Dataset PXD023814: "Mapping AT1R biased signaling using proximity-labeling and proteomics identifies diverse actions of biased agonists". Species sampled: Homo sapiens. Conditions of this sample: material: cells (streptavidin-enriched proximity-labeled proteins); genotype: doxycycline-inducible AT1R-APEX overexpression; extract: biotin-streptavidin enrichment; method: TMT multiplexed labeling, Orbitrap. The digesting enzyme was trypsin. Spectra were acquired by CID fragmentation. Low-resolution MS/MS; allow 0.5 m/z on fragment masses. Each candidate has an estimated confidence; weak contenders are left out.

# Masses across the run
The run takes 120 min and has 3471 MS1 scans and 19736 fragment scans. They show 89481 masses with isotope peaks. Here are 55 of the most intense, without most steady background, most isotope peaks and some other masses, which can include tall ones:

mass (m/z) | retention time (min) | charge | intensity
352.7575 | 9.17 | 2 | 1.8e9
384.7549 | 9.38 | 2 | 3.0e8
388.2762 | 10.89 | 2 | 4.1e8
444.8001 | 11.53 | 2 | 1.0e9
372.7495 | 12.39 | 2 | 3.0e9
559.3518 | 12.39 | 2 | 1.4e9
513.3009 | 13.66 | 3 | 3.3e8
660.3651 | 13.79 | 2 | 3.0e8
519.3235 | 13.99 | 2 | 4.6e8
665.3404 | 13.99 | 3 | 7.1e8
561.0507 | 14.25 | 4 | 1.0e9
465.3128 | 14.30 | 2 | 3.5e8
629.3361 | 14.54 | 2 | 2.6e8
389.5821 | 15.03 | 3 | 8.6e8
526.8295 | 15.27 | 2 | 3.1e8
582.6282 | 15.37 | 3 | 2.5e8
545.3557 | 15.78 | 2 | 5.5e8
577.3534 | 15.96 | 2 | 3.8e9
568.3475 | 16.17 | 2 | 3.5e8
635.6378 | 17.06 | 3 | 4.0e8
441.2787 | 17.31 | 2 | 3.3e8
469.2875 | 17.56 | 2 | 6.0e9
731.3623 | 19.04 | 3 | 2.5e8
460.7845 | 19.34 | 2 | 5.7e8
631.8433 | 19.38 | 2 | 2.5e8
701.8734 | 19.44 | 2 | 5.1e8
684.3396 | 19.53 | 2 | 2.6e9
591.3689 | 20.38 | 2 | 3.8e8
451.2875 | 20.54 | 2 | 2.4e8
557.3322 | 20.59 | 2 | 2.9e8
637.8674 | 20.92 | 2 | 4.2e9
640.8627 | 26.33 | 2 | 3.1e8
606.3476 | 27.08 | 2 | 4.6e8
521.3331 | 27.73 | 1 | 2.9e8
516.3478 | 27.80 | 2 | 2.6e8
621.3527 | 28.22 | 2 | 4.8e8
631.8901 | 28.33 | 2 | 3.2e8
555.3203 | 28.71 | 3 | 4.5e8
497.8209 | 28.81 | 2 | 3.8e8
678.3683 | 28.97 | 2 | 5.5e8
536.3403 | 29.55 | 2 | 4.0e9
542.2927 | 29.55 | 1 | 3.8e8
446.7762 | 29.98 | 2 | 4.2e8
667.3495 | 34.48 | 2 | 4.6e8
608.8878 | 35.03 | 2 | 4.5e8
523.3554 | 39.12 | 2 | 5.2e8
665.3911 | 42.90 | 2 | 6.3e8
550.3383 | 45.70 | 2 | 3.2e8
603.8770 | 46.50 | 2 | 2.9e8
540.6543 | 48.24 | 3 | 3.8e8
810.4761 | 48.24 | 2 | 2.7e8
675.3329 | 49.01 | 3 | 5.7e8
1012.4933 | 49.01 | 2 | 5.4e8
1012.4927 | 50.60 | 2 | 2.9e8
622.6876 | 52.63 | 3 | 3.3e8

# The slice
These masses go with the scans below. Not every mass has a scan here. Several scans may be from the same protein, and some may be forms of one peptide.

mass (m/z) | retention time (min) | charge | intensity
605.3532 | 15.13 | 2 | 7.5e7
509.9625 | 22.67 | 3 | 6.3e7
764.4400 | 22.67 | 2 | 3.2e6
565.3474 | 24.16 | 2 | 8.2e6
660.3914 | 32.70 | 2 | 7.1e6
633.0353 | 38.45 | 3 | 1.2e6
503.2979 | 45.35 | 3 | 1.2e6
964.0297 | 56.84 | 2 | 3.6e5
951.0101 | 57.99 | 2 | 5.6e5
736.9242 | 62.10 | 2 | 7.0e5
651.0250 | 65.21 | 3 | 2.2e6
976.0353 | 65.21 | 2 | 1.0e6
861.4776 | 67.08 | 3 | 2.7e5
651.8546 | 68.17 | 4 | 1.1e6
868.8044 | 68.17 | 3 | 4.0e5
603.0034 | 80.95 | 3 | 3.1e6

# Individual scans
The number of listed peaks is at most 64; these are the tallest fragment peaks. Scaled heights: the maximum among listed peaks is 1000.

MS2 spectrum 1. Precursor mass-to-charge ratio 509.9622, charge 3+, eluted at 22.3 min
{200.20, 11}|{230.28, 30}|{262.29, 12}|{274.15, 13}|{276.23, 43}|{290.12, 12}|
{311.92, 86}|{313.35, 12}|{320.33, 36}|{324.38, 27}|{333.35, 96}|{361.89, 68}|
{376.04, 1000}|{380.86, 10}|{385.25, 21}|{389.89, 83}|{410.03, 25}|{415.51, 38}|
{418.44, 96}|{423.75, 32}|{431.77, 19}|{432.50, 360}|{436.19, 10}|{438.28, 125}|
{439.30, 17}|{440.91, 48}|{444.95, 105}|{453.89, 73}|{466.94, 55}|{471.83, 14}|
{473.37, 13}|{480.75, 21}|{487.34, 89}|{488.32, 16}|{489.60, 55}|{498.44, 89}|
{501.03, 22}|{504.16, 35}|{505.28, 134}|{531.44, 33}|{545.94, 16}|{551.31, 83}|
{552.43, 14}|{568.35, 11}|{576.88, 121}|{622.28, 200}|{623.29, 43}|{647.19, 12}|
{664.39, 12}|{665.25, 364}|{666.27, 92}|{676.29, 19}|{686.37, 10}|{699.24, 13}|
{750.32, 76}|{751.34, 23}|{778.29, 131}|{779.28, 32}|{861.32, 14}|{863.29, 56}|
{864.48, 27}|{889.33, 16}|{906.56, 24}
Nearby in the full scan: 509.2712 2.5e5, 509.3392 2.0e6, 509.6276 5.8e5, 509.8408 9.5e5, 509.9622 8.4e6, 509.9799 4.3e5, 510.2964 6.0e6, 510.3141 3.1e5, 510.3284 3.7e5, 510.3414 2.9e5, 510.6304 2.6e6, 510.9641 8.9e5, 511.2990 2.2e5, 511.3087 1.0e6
Matched peaks:
376.04 → y1
505.28 → y2
665.25 → y3
333.35 → y3++
778.29 → y4
389.89 → y4++
906.56 → y5
453.89 → y5++
438.28 → b2
551.31 → b3
276.23 → b3++
622.28 → b4
311.92 → b4++
750.32 → b5
863.29 → b6
432.50 → b6++
576.88 → b8++
487.34 → y2-H2O
444.95 → y5-H2O++ or y5-NH3++
439.30 → b2 M+1
488.32 → y2-H2O M+1
552.43 → b3 M+1
623.29 → b4 M+1
666.27 → y3 M+1
751.34 → b5 M+1
779.28 → y4 M+1
864.48 → b6 M+1
Peptide candidates:
- [TMT6plex]-AHIAQLC[Carbamidomethyl]EK[TMT6plex] 99%
Source protein: Clathrin heavy chain 1 (CLTC, Q00610) (or a close relative)

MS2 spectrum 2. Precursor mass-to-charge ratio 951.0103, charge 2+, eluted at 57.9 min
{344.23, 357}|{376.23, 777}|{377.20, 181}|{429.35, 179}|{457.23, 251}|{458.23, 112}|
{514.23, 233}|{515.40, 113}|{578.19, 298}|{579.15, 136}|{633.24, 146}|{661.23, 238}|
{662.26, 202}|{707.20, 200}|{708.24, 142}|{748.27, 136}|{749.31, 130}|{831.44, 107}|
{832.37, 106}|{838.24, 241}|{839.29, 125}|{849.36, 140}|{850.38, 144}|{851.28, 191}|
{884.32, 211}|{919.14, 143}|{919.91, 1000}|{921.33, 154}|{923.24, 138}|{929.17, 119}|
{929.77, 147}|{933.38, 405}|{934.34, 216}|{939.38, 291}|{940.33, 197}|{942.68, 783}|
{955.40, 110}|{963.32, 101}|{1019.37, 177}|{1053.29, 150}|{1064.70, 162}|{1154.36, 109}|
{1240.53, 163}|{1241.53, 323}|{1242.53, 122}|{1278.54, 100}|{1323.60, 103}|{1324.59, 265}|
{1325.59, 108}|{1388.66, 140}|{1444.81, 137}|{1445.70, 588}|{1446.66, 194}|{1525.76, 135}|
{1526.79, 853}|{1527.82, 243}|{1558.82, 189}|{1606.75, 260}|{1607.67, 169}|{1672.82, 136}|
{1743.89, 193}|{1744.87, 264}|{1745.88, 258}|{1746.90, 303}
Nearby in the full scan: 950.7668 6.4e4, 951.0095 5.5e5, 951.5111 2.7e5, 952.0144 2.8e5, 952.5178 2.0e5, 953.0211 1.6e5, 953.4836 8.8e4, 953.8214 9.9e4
Matched peaks:
376.23 → y1
578.19 → y3
707.20 → y4
838.24 → y5
939.38 → y6
1240.53 → y9
1444.81 → y11
344.23 → b1
457.23 → b2
514.23 → b3
661.23 → b4
748.27 → b5
849.36 → b6
1323.60 → b10
1525.76 → b12
921.33 → y6-H2O
831.44 → b6-H2O
429.35 → a2
633.24 → a4
377.20 → y1 M+1
579.15 → y3 M+1
839.29 → y5 M+1
940.33 → y6 M+1
Peptide candidates:
- [TMT6plex]-NIGFSTLTMESDK[TMT6plex] 99%
Source protein: Clathrin heavy chain 1 (CLTC, Q00610) (or a close relative)

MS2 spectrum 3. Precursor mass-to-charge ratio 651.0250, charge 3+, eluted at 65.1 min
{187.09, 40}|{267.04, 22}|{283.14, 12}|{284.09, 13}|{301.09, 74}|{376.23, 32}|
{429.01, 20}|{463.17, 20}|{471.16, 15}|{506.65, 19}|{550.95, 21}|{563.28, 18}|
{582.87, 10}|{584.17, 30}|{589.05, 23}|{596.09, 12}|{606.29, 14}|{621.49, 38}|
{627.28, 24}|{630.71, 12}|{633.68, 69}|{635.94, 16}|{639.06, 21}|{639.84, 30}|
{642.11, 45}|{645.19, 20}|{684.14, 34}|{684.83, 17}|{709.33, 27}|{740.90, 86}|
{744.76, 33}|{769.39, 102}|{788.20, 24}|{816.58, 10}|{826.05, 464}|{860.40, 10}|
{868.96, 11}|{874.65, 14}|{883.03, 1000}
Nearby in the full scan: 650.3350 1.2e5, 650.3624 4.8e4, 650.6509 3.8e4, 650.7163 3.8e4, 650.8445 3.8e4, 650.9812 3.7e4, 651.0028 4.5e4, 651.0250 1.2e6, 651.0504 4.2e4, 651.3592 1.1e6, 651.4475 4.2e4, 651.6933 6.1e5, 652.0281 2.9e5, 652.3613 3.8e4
Matched peaks:
187.09 → y2
301.09 → y3
584.17 → y6
627.28 → b8++
684.14 → b9++
740.90 → b10++
769.39 → b11++
826.05 → b12++
883.03 → b13++
645.19 → parent-H2O+++
Peptide candidates:
- [TMT6plex]-FQEHLQLQNLGINPA 99%
Source protein: Clathrin heavy chain 1 (CLTC, Q00610)

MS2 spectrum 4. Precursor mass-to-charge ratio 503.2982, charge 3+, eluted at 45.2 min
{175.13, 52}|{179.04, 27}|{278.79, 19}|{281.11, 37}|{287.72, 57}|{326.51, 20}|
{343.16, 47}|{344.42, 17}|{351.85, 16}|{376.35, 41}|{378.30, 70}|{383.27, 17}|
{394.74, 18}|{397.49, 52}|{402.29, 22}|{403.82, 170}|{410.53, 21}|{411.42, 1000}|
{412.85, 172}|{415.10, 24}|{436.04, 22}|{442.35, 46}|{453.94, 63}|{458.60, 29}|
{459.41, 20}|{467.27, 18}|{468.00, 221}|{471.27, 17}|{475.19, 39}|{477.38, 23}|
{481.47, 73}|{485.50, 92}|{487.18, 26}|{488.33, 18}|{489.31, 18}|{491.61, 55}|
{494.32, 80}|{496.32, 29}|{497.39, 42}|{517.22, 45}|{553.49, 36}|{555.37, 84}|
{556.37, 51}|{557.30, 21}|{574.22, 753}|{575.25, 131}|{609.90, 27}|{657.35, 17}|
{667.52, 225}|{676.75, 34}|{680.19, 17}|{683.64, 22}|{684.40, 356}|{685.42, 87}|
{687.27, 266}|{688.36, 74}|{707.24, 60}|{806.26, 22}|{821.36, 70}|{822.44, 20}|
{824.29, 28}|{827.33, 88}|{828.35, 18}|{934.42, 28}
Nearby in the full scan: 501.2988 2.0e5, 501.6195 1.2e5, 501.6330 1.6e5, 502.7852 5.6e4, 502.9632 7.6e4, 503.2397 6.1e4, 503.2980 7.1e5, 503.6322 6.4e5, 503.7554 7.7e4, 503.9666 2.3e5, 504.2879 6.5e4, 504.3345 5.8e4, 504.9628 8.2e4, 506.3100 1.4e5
Matched peaks:
175.13 → y1
517.22 → y4
574.22 → y5
287.72 → y5++
687.27 → y6
824.29 → y7
412.85 → y7++
477.38 → y8++
442.35 → b2
555.37 → b3
684.40 → b4
821.36 → b5
411.42 → b5++
468.00 → b6++
496.32 → b7++
609.90 → b9++
667.52 → b10++
403.82 → y7-H2O++
575.25 → y5 M+1
685.42 → b4 M+1
688.36 → y6 M+1
822.44 → b5 M+1
Peptide candidates:
- [TMT6plex]-VLIEHIGNLDR 99%
Source protein: Clathrin heavy chain 1 (CLTC, Q00610) (or a close relative)

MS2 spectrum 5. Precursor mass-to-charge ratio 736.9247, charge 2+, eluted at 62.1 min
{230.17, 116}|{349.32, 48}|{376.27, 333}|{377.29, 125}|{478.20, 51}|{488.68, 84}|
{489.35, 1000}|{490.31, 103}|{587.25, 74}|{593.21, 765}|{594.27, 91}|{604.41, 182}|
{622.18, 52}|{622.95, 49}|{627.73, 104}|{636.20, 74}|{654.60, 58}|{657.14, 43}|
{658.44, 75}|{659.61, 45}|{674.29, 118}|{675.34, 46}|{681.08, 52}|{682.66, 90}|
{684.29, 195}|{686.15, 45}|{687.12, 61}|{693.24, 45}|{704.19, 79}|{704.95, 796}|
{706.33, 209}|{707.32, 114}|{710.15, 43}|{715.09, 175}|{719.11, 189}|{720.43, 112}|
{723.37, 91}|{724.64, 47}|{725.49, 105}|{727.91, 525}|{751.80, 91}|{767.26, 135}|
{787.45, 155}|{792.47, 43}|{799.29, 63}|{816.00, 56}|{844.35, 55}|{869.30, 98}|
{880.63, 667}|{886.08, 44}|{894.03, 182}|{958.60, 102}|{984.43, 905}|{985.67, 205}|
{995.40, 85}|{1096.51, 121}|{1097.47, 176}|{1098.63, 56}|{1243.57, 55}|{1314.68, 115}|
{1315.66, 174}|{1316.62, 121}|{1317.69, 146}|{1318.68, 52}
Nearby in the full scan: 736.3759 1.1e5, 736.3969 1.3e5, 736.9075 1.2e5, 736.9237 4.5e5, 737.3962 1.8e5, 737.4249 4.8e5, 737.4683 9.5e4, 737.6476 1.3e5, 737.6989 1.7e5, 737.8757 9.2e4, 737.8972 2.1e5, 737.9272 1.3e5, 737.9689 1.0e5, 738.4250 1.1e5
Matched peaks:
376.27 → y1
489.35 → y2
604.41 → y3
767.26 → y4
880.63 → y5
995.40 → y6
1096.51 → y7
478.20 → b2
593.21 → b3
706.33 → b4
869.30 → b5
984.43 → b6
1097.47 → b7
587.25 → y3-NH3
349.32 → a1
727.91 → parent-H2O++
490.31 → y2 M+1
594.27 → b3 M+1
707.32 → b4 M+1
1098.63 → b7 M+1
Peptide candidates:
- [TMT6plex]-FTDLYDIK[TMT6plex] 99%
Source protein: Clathrin heavy chain 1 (CLTC, Q00610)

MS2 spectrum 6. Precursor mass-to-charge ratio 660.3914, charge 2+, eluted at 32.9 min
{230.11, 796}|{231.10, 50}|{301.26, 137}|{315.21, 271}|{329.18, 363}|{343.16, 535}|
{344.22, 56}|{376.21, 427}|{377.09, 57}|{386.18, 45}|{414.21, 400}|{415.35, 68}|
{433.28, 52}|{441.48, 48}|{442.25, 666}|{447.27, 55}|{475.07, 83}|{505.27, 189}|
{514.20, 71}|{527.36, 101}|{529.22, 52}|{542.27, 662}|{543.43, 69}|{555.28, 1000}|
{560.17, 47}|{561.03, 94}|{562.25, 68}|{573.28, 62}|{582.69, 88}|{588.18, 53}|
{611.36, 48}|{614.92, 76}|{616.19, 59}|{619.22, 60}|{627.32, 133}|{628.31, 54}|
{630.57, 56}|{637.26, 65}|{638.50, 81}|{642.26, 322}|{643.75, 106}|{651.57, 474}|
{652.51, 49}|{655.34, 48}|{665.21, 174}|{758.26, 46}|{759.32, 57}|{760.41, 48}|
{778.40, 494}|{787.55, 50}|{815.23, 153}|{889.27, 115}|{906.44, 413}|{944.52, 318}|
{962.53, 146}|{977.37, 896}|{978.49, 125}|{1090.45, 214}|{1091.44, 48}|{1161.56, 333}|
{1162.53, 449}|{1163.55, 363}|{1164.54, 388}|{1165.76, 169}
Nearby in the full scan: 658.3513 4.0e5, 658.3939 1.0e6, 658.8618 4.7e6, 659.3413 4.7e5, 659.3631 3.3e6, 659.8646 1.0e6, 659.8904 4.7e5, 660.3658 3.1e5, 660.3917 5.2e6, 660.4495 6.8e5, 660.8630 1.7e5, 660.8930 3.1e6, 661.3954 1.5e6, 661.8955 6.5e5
Compared with scan 1, this peptide measures about 208.10 Da lighter. Shared peaks include that scan's y1, y2, y3, y4 and y5. Shifted by that mass: that scan's b3 to 343.16 (b1 here), b4 to 414.21 (b2 here), b5 to 542.27 (b3 here), b6 to 655.34 (b4 here).
Matched peaks:
376.21 → y1
505.27 → y2
665.21 → y3
778.40 → y4
906.44 → y5
977.37 → y6
343.16 → b1
414.21 → b2
542.27 → b3
655.34 → b4
944.52 → b6
637.26 → b4-H2O
315.21 → a1
386.18 → a2
514.20 → a3
651.57 → parent-H2O++
377.09 → y1 M+1
415.35 → b2 M+1
543.43 → b3 M+1
978.49 → y6 M+1
Peptide candidates:
- [TMT6plex]-IAQLC[Carbamidomethyl]EK[TMT6plex] 99%
Source protein: Clathrin heavy chain 1 (CLTC, Q00610) (or a close relative)

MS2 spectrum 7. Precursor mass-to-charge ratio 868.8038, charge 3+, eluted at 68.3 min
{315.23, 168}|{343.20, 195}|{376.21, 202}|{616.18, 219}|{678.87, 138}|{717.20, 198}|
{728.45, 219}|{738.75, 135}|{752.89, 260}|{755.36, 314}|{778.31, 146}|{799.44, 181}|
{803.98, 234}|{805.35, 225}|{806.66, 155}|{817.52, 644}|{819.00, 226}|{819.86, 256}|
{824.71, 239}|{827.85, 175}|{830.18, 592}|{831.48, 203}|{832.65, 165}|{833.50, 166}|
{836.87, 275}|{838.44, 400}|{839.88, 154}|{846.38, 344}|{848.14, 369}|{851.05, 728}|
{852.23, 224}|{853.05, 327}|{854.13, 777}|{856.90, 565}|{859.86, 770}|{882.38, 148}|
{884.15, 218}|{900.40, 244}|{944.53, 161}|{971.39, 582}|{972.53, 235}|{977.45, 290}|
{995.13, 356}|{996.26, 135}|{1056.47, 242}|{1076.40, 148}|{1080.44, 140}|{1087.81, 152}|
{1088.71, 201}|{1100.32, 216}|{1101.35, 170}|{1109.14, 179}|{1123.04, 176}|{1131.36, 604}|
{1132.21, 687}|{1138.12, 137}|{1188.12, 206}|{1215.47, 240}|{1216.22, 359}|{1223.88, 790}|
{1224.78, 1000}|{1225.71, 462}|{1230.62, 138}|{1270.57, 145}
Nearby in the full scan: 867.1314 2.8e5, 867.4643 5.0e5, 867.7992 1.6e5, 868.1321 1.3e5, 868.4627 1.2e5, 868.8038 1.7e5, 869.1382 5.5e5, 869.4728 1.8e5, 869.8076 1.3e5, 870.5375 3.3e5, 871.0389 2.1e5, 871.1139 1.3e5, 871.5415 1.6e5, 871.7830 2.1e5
Matched peaks:
728.45 → y7
799.44 → y8
900.40 → y9
971.39 → y10
678.87 → y13++
944.53 → y18++
995.13 → y19++
1087.81 → y21++
1131.36 → y22++
343.20 → b1
616.18 → b4
717.20 → b5
830.18 → b6
977.45 → b7
1076.40 → b8
817.52 → b13++
853.05 → b14++
1080.44 → b19++
1109.14 → b20++
1215.47 → b22++
882.38 → y9-H2O
1230.62 → b10-H2O
315.23 → a1
972.53 → y10 M+1
Peptide candidates:
- [TMT6plex]-ISGETIFVTAPHEATAGIIGVNR with a sodium ion in place of a proton (+21.982 Da); the site is not settled 90%
Source protein: Clathrin heavy chain 1 (CLTC, Q00610)

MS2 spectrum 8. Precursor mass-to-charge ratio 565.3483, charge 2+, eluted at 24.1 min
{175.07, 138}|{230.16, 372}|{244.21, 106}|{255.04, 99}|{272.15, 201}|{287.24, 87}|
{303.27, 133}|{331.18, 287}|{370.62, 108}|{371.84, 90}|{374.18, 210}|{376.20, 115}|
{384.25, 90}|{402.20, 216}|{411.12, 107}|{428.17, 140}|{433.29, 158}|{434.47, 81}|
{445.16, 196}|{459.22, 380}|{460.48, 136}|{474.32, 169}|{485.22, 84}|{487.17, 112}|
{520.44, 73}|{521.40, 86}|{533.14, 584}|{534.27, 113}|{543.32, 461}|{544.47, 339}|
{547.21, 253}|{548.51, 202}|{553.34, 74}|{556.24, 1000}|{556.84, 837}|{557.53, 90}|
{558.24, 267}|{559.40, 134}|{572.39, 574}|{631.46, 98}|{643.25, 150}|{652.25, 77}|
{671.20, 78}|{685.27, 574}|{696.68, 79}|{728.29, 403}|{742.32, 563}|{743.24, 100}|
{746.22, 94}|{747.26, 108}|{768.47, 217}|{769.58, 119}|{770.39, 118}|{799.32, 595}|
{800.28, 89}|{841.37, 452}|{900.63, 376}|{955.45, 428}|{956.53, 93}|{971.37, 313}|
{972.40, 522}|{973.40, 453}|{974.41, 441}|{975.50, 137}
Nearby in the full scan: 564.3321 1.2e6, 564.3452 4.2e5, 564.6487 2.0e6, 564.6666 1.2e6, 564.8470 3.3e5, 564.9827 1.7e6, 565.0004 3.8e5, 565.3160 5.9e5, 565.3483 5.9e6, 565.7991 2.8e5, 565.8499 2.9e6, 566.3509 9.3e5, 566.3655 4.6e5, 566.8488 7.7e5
Matched peaks:
175.07 → y1
445.16 → y4
558.24 → y5
671.20 → y6
728.29 → y7
799.32 → y8
331.18 → b1
402.20 → b2
459.22 → b3
685.27 → b5
742.32 → b6
841.37 → b7
955.45 → b8
374.18 → a2
556.24 → parent-H2O++
743.24 → b6 M+1
800.28 → y8 M+1
956.53 → b8 M+1
Peptide candidates:
- [TMT6plex]-TAGIIGVNR 99%
Source protein: Clathrin heavy chain 1 (CLTC, Q00610)

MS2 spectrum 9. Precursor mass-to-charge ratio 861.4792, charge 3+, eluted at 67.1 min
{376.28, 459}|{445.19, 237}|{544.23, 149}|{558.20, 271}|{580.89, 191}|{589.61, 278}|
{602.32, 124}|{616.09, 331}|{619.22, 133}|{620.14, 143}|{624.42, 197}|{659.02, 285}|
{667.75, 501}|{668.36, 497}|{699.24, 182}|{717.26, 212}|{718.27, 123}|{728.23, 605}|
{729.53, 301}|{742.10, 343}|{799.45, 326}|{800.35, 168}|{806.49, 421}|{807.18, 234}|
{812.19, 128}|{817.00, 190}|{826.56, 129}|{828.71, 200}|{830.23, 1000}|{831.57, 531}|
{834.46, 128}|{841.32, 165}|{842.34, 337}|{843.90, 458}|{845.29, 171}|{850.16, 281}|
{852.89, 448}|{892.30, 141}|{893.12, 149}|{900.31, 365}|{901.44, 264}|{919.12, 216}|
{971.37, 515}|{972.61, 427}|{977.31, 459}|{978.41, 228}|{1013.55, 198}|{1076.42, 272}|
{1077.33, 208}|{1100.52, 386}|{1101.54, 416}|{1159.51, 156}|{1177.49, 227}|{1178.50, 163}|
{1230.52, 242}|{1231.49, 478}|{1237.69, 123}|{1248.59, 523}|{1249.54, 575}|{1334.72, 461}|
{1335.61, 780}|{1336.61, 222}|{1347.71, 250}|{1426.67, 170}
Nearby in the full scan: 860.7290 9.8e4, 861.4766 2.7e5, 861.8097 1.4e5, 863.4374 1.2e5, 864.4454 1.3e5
Compared with scan 7, this peptide measures about 21.97 Da lighter. Recurring here: that scan's b5, b6, b7, b8, y7, y8, y9 and y10. Moved by the same mass, divided by the ion's charge: that scan's b13++ to 806.49, b14++ to 842.34, y13++ to 667.75.
Matched peaks:
445.19 → y4
558.20 → y5
728.23 → y7
799.45 → y8
900.31 → y9
971.37 → y10
1100.52 → y11
619.22 → y12++
1334.72 → y13
667.75 → y13++
616.09 → b4
717.26 → b5
830.23 → b6
977.31 → b7
1076.42 → b8
1177.49 → b9
1248.59 → b10
742.10 → b12++
806.49 → b13++
842.34 → b14++
892.30 → b15++
812.19 → b6-H2O
1159.51 → b9-H2O
1230.52 → b10-H2O
699.24 → b5-H2O or y20+++
718.27 → b5 M+1
800.35 → y8 M+1
901.44 → y9 M+1
978.41 → b7 M+1
1077.33 → b8 M+1
1178.50 → b9 M+1
Peptide candidates:
- [TMT6plex]-ISGETIFVTAPHEATAGIIGVNR 99%
Source protein: Clathrin heavy chain 1 (CLTC, Q00610)

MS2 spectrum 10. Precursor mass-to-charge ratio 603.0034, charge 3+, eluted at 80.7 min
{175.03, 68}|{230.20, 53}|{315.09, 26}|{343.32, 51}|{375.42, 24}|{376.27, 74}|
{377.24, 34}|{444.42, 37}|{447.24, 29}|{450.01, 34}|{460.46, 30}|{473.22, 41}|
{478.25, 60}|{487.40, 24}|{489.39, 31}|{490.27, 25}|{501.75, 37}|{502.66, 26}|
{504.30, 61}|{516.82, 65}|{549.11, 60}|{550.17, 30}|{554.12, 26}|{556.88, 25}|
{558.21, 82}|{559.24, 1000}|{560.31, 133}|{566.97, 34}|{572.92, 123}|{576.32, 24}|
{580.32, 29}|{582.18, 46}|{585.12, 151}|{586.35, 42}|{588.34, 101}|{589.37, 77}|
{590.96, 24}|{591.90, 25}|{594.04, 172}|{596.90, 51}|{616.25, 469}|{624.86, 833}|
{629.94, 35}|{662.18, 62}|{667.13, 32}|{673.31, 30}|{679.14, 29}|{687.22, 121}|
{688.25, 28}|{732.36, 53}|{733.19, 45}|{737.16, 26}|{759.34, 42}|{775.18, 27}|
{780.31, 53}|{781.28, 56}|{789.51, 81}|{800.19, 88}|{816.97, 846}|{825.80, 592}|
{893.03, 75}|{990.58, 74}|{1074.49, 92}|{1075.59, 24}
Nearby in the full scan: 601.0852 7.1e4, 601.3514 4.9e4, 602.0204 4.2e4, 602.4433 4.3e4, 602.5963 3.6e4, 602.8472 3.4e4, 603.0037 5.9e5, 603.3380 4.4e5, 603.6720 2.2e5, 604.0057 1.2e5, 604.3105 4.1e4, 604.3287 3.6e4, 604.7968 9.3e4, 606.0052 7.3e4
Matched peaks: no ion series assigned
Peptide candidates: not identified

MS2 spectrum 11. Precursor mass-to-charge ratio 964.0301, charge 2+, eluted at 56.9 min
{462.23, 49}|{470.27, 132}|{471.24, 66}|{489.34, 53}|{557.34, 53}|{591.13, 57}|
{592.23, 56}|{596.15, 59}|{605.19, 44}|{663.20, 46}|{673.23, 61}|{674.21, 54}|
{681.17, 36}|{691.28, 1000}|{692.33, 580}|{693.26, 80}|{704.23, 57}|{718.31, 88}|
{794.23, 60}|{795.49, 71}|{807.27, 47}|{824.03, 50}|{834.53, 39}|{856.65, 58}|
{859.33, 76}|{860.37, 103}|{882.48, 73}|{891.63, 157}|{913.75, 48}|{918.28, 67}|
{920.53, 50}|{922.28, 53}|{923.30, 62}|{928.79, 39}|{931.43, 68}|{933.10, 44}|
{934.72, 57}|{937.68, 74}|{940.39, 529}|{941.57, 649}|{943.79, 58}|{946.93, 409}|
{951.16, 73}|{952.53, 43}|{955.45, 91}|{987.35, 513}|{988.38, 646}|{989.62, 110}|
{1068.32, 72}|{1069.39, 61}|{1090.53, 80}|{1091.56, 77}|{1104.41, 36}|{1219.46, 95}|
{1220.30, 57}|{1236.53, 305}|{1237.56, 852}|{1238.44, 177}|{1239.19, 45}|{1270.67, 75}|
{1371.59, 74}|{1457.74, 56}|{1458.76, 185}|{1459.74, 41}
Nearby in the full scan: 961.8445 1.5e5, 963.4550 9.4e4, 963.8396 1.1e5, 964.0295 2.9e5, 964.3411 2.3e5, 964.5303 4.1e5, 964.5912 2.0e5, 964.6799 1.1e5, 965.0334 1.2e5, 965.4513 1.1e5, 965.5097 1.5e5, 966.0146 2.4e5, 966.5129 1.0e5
Matched peaks:
470.27 → y4
557.34 → y5
940.39 → y9
1236.53 → y12
592.23 → b3
691.28 → b4
859.33 → b6
987.35 → b7
1457.74 → b12
923.30 → y9-NH3
1219.46 → y12-NH3
673.23 → b4-H2O
663.20 → a4
692.33 → b4 M+1
1220.30 → y12-NH3 M+1
Peptide candidates:
- [TMT6plex]-FQSVPAQPGQTSPLLQ 40%
Source protein: Clathrin heavy chain 1 (CLTC, Q00610), if the peptide is right

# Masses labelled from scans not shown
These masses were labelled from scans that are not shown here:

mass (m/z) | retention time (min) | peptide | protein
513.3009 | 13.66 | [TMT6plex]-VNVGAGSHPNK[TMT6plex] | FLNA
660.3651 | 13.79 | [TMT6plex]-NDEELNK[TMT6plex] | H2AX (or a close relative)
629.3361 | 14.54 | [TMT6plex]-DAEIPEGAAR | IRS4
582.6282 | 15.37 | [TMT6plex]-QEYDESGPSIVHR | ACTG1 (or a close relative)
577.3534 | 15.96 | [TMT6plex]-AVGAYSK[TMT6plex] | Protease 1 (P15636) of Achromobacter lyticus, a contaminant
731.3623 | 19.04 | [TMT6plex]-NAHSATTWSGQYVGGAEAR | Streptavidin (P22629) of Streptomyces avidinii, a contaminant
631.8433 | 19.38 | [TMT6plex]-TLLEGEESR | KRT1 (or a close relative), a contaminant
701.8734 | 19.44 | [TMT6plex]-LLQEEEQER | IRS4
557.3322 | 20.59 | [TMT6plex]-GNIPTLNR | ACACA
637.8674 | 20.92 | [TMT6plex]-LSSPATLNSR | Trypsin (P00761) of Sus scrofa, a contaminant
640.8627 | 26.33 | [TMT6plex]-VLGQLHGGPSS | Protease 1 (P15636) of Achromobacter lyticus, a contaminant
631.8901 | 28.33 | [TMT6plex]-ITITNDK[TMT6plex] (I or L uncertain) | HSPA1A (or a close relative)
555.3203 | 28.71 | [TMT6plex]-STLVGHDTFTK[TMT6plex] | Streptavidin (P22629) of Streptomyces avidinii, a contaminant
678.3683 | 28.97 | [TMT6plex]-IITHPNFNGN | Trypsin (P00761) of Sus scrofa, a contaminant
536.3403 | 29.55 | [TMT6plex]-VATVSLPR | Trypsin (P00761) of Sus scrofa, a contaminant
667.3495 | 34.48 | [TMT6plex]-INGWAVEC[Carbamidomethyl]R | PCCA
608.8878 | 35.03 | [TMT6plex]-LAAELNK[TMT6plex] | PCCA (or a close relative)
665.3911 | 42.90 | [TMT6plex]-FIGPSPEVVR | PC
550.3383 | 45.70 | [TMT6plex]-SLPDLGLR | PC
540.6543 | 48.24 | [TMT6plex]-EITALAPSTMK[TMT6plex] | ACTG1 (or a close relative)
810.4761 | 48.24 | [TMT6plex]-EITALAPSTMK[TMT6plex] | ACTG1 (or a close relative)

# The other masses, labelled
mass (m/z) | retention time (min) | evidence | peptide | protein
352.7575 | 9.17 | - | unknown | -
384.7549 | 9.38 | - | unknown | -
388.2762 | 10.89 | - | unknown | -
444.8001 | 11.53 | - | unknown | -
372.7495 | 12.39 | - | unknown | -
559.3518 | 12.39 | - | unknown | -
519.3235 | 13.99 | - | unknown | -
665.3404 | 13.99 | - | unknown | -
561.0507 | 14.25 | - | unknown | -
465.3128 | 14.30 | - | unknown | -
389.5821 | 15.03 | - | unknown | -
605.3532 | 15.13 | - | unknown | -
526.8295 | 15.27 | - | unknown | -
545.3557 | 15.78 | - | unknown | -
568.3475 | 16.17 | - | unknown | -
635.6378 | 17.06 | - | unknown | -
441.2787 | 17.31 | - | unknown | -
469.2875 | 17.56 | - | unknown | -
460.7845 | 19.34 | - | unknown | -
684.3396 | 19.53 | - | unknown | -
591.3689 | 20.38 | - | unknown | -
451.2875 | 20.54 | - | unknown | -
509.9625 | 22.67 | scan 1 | [TMT6plex]-AHIAQLC[Carbamidomethyl]EK[TMT6plex] | CLTC (or a close relative)
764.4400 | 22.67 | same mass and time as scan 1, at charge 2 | [TMT6plex]-AHIAQLC[Carbamidomethyl]EK[TMT6plex] | CLTC (or a close relative)
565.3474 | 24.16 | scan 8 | [TMT6plex]-TAGIIGVNR | CLTC
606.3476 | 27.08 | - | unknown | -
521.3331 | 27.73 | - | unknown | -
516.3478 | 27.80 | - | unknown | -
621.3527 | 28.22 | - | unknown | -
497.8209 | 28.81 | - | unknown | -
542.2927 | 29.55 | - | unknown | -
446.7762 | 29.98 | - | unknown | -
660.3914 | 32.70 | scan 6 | [TMT6plex]-IAQLC[Carbamidomethyl]EK[TMT6plex] | CLTC (or a close relative)
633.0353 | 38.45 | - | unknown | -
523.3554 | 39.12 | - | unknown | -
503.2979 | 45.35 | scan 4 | [TMT6plex]-VLIEHIGNLDR | CLTC (or a close relative)
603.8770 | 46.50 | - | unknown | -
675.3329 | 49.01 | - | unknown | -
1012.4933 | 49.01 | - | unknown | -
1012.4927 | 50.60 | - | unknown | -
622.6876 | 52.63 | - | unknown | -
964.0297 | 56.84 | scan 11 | [TMT6plex]-FQSVPAQPGQTSPLLQ (only a guess) | CLTC, if the peptide is right
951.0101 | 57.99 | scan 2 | [TMT6plex]-NIGFSTLTMESDK[TMT6plex] | CLTC (or a close relative)
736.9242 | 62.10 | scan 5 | [TMT6plex]-FTDLYDIK[TMT6plex] | CLTC
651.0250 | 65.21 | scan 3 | [TMT6plex]-FQEHLQLQNLGINPA | CLTC
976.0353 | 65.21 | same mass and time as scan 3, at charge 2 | [TMT6plex]-FQEHLQLQNLGINPA | CLTC
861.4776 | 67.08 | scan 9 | [TMT6plex]-ISGETIFVTAPHEATAGIIGVNR | CLTC
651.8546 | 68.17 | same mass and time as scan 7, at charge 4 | [TMT6plex]-ISGETIFVTAPHEATAGIIGVNR and a sodium ion in place of a proton (+21.982 Da), position not fixed by the fragments | CLTC
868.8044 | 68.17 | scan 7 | [TMT6plex]-ISGETIFVTAPHEATAGIIGVNR plus a sodium ion in place of a proton (+21.982 Da), site not determined | CLTC
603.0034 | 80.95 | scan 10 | unknown | -

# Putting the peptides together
- Scans 1, 2, 3, 4, 5, 6, 7, 8 and 9: 8 peptides of Clathrin heavy chain 1 (CLTC, Q00610). These scans cover residues 9-36, 298-320, 611-619, 630-637 and 1084-1094 of its 1675 residues. 4 of the peptides could also come from a close relative. Scan 11 may belong here too.